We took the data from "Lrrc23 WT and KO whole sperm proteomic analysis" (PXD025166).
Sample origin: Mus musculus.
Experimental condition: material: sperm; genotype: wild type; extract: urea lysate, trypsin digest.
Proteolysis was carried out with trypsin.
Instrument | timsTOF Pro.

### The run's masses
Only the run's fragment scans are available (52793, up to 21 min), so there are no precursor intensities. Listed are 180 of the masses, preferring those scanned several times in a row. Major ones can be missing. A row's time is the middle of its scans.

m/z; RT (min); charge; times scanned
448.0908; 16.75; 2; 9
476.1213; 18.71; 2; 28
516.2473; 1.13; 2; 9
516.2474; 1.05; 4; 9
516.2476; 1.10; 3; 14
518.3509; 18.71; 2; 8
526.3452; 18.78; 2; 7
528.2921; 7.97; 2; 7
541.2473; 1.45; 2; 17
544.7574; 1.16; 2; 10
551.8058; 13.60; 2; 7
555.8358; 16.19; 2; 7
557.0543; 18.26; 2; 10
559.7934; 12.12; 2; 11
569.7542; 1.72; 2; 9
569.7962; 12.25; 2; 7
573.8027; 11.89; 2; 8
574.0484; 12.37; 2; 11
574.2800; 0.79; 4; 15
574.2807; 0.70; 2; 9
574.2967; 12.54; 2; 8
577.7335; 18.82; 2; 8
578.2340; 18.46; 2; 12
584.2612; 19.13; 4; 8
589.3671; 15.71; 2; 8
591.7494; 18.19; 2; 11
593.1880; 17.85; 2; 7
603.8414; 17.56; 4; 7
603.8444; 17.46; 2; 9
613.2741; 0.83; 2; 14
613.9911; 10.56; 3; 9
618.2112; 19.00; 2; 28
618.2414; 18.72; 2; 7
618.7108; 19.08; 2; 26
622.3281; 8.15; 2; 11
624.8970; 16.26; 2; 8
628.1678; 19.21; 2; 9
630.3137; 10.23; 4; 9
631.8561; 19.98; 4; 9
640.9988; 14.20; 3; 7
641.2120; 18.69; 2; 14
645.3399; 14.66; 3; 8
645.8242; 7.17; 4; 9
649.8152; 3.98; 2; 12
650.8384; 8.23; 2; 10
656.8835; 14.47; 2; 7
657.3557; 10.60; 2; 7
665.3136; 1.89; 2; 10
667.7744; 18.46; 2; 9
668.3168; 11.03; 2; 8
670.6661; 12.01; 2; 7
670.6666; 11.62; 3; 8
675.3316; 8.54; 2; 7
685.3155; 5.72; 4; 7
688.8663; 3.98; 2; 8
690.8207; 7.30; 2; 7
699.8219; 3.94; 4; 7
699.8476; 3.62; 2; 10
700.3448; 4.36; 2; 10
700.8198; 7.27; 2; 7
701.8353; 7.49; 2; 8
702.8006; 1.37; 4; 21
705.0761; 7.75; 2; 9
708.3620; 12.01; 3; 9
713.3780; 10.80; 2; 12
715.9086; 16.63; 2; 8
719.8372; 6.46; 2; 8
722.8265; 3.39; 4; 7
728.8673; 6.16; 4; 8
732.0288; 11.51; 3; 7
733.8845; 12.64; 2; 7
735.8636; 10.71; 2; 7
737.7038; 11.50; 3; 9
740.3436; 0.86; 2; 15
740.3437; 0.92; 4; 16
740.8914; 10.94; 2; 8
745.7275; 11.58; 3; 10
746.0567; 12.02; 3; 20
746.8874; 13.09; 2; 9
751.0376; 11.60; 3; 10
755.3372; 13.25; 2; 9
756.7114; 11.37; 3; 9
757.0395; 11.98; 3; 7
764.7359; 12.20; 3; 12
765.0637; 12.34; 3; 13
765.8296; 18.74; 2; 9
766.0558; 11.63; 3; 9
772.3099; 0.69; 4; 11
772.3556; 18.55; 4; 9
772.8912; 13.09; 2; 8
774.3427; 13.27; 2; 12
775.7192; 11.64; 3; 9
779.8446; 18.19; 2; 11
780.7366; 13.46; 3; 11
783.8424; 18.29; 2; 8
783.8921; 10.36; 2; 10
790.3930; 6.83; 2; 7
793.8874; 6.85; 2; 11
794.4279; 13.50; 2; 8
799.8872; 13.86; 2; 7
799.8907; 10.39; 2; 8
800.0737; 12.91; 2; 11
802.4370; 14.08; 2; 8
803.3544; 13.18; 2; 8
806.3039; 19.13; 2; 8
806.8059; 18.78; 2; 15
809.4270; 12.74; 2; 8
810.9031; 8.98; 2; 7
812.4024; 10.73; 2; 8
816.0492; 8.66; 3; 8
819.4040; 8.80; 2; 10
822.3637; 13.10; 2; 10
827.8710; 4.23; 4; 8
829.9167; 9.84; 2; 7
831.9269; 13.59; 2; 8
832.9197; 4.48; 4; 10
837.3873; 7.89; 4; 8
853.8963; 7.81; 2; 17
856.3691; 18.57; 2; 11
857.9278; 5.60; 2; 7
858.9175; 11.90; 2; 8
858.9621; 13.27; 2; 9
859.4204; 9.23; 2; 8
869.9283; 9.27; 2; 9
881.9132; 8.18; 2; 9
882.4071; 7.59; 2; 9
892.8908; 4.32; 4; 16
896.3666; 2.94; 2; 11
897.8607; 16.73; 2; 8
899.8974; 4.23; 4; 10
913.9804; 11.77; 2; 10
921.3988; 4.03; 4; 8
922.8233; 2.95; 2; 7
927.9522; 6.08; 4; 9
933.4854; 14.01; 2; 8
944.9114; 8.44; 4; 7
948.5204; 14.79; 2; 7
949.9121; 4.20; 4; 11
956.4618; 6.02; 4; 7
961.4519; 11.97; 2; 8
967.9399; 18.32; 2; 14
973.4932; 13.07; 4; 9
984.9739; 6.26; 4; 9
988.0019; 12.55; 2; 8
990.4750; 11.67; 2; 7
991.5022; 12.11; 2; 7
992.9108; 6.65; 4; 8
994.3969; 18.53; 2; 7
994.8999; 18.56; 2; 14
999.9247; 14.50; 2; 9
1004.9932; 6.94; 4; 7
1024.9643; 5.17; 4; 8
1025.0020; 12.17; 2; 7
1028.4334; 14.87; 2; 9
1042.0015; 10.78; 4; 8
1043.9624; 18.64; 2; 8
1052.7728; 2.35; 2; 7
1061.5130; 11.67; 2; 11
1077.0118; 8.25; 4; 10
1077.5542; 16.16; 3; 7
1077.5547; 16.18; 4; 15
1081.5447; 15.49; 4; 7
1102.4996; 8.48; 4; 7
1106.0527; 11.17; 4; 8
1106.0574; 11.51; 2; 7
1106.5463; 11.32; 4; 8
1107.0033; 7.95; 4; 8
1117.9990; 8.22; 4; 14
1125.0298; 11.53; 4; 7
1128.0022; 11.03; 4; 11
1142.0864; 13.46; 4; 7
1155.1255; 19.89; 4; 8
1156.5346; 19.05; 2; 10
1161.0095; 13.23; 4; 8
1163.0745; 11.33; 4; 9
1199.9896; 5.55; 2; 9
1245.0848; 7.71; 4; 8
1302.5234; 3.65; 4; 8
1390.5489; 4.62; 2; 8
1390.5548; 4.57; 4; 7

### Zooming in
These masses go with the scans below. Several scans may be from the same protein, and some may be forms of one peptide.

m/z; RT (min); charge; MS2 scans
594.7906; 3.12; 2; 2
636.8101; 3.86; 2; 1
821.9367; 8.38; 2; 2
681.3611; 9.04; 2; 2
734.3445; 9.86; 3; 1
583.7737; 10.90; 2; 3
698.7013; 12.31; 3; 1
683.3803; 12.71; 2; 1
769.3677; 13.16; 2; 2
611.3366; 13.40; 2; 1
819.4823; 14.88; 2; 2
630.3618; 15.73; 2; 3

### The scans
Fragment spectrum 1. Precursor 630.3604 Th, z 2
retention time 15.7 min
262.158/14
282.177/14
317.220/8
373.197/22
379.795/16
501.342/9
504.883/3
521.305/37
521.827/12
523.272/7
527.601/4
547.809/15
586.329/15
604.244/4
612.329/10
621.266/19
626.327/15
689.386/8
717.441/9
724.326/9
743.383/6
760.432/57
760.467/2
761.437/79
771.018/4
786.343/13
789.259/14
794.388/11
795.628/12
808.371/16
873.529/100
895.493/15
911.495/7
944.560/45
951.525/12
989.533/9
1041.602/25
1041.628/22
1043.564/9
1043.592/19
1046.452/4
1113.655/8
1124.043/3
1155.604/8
Ions assigned:
317.220  y3+
501.342  y5+
760.432  y7+
873.529  y8+
944.560  y9+
1041.602  y10+
521.305  y10++
ID: FAPAIMQALGIK (confidence 99%)

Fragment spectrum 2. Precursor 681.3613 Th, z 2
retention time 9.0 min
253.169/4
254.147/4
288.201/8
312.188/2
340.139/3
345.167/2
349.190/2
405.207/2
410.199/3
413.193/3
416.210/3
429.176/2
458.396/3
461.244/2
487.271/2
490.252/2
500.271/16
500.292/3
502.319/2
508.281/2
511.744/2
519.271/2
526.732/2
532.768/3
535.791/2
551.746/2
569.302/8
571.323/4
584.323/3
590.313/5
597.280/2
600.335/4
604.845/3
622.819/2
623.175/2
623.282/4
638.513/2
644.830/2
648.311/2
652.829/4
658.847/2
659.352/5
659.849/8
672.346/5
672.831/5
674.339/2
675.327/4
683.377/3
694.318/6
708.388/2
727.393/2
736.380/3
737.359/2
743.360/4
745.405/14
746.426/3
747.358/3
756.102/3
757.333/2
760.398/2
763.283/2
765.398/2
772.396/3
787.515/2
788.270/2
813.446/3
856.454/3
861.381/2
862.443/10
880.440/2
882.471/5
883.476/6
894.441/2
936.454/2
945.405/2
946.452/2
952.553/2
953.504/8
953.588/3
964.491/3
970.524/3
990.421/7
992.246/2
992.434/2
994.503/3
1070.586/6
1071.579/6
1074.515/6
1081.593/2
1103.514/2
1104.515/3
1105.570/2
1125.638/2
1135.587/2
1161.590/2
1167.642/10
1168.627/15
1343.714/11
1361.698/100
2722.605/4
Ions assigned:
288.201  y2+
500.292  y4+
743.360  y6+
856.454  y7+
1070.586  y9+
535.791  y9++
1167.642  y10+
584.323  y10++
862.443  b7+
1074.515  b9+
672.346  precursor-H2O++
ID: (cam)-HPTLLQDPDLR (confidence 20%) / H(cam)PTLLQDPDLR (confidence 15%)

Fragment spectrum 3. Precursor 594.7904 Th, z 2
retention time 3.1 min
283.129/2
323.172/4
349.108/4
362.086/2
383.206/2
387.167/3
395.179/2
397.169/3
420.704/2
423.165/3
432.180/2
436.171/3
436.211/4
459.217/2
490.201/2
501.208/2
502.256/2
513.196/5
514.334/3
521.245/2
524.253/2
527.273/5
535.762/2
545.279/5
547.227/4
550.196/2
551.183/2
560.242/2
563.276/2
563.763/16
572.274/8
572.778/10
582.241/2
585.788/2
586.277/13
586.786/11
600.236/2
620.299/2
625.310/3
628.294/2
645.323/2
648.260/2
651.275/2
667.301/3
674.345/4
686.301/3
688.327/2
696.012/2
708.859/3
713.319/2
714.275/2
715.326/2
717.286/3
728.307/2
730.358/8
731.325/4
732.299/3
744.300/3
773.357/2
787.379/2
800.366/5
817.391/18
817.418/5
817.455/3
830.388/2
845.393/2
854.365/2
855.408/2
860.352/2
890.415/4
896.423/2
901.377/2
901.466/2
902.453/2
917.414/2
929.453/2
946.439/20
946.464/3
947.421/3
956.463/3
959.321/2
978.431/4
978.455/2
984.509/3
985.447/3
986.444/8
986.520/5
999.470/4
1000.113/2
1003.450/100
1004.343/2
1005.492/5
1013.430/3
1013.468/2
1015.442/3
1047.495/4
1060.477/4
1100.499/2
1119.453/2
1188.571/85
Ions assigned:
545.279  y4+
730.358  y6+
817.391  y7+
946.439  y8+
1003.450  y9+
459.217  b4+
731.325  b7+
917.414  b8+
527.273  y4-H2O+
800.366  y7-NH3+
985.447  y9-H2O+
713.319  b7-H2O+
585.788  precursor-H2O++
586.277  precursor-NH3++
1188.571  precursor+
ID: (cam)-KGESGQSWPR (confidence 40%) / K(cam)GESGQSWPR (confidence 30%)

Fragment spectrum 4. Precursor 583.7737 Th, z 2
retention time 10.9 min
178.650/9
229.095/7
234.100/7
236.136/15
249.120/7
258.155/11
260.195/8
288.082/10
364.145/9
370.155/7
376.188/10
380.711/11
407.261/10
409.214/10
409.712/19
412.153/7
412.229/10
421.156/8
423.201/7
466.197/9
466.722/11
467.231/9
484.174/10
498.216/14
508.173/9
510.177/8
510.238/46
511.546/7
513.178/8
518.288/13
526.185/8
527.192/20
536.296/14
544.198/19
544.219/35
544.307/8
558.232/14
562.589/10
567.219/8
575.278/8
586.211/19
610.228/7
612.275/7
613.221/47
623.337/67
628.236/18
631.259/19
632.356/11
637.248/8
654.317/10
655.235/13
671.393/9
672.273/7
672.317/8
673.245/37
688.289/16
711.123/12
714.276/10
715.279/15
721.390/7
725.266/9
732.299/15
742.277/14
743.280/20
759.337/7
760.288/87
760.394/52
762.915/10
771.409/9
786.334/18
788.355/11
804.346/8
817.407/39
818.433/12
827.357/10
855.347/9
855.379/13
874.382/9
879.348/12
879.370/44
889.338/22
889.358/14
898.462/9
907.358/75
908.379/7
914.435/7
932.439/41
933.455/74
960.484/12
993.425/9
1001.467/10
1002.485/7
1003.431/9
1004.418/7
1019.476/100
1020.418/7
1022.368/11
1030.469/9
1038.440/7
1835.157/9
Ions assigned:
260.195  y2+
407.261  y3+
654.317  y5+
932.439  y7+
466.722  y7++
1019.476  y8+
510.238  y8++
673.245  b5+
760.288  b6+
907.358  b7+
1020.418  b8+
914.435  y7-H2O+
1001.467  y8-H2O+
655.235  b5-H2O+
742.277  b6-H2O+
889.338  b7-H2O+
879.348  a7+
ID: FSMFC(cam)SFLK (confidence 99%)

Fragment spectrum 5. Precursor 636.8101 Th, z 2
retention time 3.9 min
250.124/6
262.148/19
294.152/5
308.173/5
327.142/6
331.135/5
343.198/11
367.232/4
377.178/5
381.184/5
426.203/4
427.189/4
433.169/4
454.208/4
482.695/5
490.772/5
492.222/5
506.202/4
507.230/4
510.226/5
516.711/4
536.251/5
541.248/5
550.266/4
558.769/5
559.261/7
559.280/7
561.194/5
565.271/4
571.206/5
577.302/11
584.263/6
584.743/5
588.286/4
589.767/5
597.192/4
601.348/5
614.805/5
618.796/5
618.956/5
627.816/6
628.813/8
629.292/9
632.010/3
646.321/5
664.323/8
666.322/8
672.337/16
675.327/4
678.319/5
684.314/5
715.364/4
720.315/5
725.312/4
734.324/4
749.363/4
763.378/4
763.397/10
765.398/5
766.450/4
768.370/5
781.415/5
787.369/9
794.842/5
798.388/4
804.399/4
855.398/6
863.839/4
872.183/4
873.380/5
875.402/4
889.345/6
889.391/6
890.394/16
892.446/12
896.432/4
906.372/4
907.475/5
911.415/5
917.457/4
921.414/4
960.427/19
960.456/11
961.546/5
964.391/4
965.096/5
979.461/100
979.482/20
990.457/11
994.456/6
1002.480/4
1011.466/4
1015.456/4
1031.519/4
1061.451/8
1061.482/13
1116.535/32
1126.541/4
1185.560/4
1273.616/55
Ions assigned:
262.148  y2+
377.178  y3+
577.302  y5+
664.323  y6+
763.397  y7+
892.446  y8+
979.461  y9+
1116.535  y10+
558.769  y10++
294.152  b2+
381.184  b3+
510.226  b4+
896.432  b8+
1011.466  b9+
559.280  y5-H2O+
646.321  y6-H2O+
875.402  y8-NH3+
492.222  b4-H2O+
678.319  b6-H2O+
627.816  precursor-H2O++
ID: (cam)-VHSEVSSLDSR (confidence 85%)

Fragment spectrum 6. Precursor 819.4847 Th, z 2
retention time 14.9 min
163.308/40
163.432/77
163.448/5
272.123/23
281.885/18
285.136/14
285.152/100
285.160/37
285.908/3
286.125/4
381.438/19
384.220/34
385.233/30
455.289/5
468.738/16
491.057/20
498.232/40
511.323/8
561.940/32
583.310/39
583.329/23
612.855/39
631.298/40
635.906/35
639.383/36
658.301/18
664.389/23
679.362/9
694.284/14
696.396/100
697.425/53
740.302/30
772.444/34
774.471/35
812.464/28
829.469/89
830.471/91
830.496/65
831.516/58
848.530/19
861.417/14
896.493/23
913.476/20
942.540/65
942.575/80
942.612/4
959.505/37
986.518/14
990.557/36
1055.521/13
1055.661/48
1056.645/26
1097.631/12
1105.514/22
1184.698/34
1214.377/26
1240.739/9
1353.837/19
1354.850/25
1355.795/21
Ions assigned:
772.444  y7+
829.469  y8+
942.575  y9+
1055.661  y10+
1353.837  y13+
285.152  b2+
384.220  b3+
583.329  b5+
696.396  b6+
812.464  y8-NH3+
679.362  b6-NH3+
830.471  y8+ M+1
1354.850  y13+ M+1
ID: (cam)-VQVAQILGPLSITNK (confidence 40%)

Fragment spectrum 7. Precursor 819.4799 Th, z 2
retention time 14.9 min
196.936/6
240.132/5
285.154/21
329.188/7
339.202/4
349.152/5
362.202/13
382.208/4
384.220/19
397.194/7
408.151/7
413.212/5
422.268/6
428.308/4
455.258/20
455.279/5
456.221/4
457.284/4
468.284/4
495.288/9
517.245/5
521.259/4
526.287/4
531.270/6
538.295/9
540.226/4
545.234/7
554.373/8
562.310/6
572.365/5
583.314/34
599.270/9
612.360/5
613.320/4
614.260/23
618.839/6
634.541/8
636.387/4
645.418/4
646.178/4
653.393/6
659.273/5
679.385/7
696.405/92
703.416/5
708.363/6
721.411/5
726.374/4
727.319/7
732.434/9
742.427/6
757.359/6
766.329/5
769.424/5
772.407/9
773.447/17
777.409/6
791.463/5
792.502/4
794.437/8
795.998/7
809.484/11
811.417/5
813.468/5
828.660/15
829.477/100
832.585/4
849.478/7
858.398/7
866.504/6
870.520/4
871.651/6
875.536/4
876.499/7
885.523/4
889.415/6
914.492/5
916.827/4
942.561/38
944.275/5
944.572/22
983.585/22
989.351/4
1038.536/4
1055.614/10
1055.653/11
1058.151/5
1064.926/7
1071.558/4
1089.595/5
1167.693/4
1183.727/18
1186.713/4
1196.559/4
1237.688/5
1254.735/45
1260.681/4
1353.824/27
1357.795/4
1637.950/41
Ions assigned:
362.202  y3+
562.310  y5+
829.477  y8+
942.561  y9+
1055.653  y10+
1183.727  y11+
1254.735  y12+
1353.824  y13+
285.154  b2+
384.220  b3+
455.258  b4+
583.314  b5+
696.405  b6+
809.484  b7+
866.504  b8+
457.284  y4-H2O+
732.434  y14-H2O++
679.385  b6-NH3+
791.463  b7-H2O+
849.478  b8-NH3+
1637.950  precursor+
ID: (cam)-VQVAQILGPLSITNK (confidence 70%)

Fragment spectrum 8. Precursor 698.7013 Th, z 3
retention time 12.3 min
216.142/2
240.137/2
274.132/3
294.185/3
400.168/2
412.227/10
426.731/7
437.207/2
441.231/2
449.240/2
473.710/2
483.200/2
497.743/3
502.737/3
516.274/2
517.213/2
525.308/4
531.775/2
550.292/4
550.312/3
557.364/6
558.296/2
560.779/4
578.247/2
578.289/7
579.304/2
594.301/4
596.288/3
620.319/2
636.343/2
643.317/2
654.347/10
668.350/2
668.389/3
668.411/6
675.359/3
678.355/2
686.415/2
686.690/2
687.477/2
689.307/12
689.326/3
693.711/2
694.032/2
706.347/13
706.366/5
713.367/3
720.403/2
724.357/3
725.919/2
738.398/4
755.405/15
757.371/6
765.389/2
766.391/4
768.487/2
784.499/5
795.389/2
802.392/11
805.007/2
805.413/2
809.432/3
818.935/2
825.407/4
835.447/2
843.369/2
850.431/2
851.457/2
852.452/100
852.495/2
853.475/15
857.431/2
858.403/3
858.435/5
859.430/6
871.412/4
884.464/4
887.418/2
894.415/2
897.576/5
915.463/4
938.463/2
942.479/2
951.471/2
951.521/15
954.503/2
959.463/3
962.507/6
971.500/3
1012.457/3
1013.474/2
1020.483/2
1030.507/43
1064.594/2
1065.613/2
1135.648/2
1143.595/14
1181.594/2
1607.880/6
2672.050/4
Ions assigned:
412.227  y3+
525.308  y4+
654.347  y5+
755.405  y6+
852.452  y7+
426.731  y7++
951.521  y8+
1064.594  y9+
689.307  b7+
802.392  b8+
915.463  b9+
1030.507  b10+
1143.595  b11+
636.343  y5-H2O+
835.447  y7-NH3+
449.240  b9-H2O++
1013.474  b10-NH3+
441.231  internal PTEI
578.289  internal PTEIH
706.347  internal PTEIHQ
ID: ATTGDKDILDIVPTEIHQK (confidence 98%)

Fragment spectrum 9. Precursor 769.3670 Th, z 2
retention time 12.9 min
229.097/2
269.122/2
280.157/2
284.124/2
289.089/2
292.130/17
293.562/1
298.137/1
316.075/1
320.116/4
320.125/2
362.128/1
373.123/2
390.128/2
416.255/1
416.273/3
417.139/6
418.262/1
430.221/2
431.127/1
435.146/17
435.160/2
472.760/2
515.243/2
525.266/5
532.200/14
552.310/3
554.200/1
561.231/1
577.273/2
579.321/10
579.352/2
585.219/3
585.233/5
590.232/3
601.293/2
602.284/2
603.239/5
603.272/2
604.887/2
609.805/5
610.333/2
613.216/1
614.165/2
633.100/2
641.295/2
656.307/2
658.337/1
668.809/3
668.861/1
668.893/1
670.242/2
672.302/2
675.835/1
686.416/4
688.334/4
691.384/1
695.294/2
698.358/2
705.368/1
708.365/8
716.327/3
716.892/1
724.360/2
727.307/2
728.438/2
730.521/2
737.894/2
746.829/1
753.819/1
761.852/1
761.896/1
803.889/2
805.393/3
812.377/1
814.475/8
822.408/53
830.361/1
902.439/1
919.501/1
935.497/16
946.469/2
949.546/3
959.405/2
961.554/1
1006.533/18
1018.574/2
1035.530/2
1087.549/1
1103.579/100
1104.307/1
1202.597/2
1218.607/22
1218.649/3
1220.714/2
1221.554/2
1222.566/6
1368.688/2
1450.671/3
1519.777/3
Ions assigned:
416.255  y3+
579.321  y4+
708.365  y5+
822.408  y6+
935.497  y7+
1006.533  y8+
1103.579  y9+
1218.607  y10+
609.805  y10++
320.125  b2+
435.146  b3+
532.200  b4+
603.239  b5+
716.327  b6+
830.361  b7+
959.405  b8+
805.393  y6-NH3+
601.293  y10-NH3++
417.139  b3-H2O+
585.233  b5-H2O+
292.130  a2+
284.124  internal DPA
525.266  internal PAINE
ID: (cam)-DFDPAINEYLQR (confidence 60%) / D(cam)FDPAINEYLQR (confidence 10%)

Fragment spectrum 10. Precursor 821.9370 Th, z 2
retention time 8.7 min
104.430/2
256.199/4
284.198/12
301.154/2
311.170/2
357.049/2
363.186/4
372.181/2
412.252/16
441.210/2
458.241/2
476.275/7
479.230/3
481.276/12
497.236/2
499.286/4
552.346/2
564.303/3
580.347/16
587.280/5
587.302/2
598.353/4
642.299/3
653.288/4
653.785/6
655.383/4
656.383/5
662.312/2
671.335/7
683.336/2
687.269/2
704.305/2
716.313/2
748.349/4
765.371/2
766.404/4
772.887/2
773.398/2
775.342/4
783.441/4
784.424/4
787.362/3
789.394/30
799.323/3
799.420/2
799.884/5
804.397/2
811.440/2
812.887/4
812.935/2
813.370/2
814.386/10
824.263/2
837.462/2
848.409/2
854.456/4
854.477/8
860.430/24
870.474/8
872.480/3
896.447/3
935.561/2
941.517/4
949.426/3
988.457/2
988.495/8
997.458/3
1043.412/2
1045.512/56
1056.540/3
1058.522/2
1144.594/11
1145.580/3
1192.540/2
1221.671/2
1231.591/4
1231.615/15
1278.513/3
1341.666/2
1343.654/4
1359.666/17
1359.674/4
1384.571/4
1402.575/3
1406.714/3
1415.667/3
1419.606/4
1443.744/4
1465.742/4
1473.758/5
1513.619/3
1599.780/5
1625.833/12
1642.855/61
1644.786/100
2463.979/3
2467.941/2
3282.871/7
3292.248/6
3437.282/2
Ions assigned:
363.186  y3+
476.275  y4+
789.394  y7+
860.430  y8+
988.495  y9+
1045.512  y10+
1144.594  y11+
1231.615  y12+
1359.674  y13+
284.198  b2+
412.252  b3+
499.286  b4+
598.353  b5+
655.383  b6+
783.441  b7+
854.477  b8+
1341.666  y13-H2O+
671.335  y13-H2O++
481.276  b4-H2O+
580.347  b5-H2O+
766.404  b7-NH3+
837.462  b8-NH3+
256.199  a2+
812.935  precursor-H2O++
1642.855  precursor+
ID: (cam)-LLQSVGQAPESISEK (confidence 70%)

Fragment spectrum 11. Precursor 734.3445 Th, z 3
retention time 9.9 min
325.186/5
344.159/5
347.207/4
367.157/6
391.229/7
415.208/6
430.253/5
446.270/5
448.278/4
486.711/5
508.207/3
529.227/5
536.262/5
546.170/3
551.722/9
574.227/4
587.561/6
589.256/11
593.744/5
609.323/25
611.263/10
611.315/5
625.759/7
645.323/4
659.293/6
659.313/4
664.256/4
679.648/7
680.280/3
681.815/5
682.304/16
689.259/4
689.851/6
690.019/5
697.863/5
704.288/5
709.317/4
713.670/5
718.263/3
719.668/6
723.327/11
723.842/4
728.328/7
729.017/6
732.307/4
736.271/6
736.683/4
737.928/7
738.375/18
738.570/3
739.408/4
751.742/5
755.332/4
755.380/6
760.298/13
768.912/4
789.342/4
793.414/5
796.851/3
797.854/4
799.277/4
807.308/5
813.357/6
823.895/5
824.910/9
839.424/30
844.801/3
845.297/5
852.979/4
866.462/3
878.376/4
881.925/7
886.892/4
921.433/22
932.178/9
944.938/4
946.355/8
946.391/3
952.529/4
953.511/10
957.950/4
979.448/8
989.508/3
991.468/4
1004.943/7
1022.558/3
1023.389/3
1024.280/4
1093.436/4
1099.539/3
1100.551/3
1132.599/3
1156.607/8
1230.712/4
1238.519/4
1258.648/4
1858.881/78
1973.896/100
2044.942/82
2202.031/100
Ions assigned:
347.207  y3+
446.270  y4+
738.375  y6+
839.424  y7+
952.529  y8+
1156.607  y10+
697.863  y12++
755.380  y13++
823.895  y14++
1858.881  y16+
1973.896  y17+
2044.942  y18+
551.722  b10++
681.815  b12++
796.851  b14++
878.376  b15++
921.433  y16-NH3++
723.327  b13-H2O++
1004.943  b18-H2O++
ID: (cam)-VADPDHDHTGFLTEYVATR (confidence 70%) / VAD(cam)PDHDHTGFLTEYVATR (confidence 10%) / VADPD(cam)HDHTGFLTEYVATR (confidence 5%)

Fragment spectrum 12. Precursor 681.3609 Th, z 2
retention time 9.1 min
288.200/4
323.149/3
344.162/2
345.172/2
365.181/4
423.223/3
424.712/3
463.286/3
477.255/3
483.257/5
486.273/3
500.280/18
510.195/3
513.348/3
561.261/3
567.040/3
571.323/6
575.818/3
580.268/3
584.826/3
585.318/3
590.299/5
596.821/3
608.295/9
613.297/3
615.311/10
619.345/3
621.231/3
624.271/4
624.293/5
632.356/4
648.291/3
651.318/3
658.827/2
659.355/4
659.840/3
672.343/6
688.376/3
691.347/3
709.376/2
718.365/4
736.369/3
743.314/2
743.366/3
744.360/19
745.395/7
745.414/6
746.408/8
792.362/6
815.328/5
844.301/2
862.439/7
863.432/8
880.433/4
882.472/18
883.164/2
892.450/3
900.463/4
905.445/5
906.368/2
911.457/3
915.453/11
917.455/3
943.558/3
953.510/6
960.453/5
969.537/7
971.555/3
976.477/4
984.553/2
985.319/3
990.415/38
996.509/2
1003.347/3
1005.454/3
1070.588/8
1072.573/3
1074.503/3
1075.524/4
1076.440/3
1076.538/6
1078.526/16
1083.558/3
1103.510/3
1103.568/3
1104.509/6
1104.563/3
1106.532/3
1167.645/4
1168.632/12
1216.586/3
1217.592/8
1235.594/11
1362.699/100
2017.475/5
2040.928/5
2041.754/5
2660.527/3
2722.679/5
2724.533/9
Ions assigned:
288.200  y2+
500.280  y4+
615.311  y5+
743.366  y6+
969.537  y8+
1070.588  y9+
1167.645  y10+
619.345  b5+
862.439  b7+
1074.503  b9+
483.257  y4-NH3+
575.818  y10-NH3++
ID: H(cam)PTLLQDPDLR (confidence 20%) / (cam)-HPTLLQDPDLR (confidence 15%)

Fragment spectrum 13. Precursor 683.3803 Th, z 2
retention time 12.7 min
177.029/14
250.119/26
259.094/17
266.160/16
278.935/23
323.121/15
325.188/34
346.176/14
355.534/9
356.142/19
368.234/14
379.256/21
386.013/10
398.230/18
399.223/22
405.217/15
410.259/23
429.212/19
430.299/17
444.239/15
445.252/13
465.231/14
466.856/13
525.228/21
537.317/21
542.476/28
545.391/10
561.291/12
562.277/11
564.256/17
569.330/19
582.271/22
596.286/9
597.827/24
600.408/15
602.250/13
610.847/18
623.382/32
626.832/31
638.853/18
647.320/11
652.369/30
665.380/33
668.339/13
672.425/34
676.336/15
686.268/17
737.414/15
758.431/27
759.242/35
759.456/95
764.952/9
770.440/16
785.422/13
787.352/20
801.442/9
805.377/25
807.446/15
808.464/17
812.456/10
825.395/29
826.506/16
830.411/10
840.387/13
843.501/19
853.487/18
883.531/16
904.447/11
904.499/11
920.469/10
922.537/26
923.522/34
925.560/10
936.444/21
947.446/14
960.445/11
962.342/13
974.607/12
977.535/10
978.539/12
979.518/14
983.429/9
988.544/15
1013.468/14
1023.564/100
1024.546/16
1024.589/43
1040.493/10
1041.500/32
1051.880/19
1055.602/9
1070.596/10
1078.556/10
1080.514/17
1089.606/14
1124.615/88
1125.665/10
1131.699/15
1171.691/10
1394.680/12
Ions assigned:
430.299  y4+
672.425  y6+
759.456  y7+
1023.564  y9+
1124.615  y10+
444.239  b5+
904.499  y8-H2O+
638.853  y12-H2O++
325.188  b4-H2O+
ID: AGLTTYSELGILK (confidence 99%)

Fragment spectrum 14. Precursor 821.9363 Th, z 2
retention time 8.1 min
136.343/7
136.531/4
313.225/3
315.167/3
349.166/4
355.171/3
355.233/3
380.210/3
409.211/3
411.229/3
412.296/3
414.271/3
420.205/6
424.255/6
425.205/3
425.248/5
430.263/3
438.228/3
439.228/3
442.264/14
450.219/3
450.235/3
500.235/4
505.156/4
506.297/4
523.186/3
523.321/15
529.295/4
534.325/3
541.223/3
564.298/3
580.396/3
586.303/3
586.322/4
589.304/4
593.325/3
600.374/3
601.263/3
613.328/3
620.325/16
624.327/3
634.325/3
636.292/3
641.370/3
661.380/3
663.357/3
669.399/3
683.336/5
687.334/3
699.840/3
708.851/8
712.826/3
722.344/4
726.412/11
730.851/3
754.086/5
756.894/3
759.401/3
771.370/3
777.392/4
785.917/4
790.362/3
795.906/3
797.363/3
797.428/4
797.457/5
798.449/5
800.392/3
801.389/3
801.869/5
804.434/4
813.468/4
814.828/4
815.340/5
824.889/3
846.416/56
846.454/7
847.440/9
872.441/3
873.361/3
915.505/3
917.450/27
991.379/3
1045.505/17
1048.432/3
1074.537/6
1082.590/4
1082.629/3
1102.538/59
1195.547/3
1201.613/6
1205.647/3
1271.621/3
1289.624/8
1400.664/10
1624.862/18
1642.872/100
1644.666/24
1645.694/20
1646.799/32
Ions assigned:
420.205  y3+
620.325  y5+
846.416  y7+
917.450  y8+
1045.505  y9+
1102.538  y10+
1201.613  y11+
708.851  y13++
355.233  b3+
442.264  b4+
726.412  b7+
797.457  b8+
315.167  y2-H2O+
450.235  y8-H2O++
1271.621  y12-NH3+
699.840  y13-H2O++
756.894  y14-NH3++
424.255  b4-H2O+
425.248  b4-NH3+
523.321  b5-H2O+
1205.647  b12-H2O+
414.271  a4+
ID: LLQSVGQAPESISE(cam)K (confidence 70%)

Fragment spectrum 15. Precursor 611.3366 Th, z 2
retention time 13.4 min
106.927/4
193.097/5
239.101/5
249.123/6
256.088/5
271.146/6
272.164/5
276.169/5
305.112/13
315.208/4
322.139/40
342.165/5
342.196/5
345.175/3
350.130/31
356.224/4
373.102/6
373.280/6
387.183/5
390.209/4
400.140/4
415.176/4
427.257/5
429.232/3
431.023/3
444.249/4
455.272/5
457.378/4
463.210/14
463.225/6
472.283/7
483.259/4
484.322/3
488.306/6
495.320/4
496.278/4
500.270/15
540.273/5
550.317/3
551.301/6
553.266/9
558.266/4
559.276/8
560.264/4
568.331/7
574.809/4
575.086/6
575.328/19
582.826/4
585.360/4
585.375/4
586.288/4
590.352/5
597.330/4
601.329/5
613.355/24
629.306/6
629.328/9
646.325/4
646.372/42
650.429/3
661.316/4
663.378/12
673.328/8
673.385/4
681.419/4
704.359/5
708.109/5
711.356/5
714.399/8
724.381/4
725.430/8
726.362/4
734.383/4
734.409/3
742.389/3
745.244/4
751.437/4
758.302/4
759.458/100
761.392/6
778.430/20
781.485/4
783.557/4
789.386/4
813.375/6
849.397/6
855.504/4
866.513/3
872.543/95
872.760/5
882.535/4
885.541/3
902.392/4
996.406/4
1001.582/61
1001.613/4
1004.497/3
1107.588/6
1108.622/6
Ions assigned:
373.280  y3+
488.306  y4+
646.372  y6+
759.458  y7+
872.543  y8+
1001.582  y9+
350.130  b2+
463.225  b3+
849.397  b7+
855.504  y8-NH3+
629.328  b5-H2O+
193.097  a1+
322.139  a2+
427.257  internal EIIA
429.232  internal SDLL
ID: (cam)-YEIIASDLLK (confidence 80%)

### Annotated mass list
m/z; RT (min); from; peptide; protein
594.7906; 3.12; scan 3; (cam)-KGESGQSWPR (only a guess); Ptges3, if the peptide is right
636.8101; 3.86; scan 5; (cam)-VHSEVSSLDSR; Acot9
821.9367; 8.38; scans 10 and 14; LLQSVGQAPESISE(cam)K (uncertain); Nae1, if the peptide is right
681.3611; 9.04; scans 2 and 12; (cam)-HPTLLQDPDLR (only a guess); Snx2, if the peptide is right
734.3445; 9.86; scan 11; (cam)-VADPDHDHTGFLTEYVATR (uncertain); Mapk1, if the peptide is right
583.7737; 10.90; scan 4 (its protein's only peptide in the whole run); FSMFC(cam)SFLK; Asb3 (rests on one peptide)
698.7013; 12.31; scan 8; ATTGDKDILDIVPTEIHQK; Fbp1
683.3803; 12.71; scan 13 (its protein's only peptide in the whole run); AGLTTYSELGILK; Catsperb (rests on one peptide)
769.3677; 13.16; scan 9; (cam)-DFDPAINEYLQR (uncertain); Fbp1, if the peptide is right
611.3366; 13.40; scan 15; (cam)-YEIIASDLLK (uncertain); Ugt1a6, if the peptide is right
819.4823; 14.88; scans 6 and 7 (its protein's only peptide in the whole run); (cam)-VQVAQILGPLSITNK (uncertain); Ubac2, if the peptide is right (rests on one peptide)
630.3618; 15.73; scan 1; FAPAIMQALGIK; Thnsl1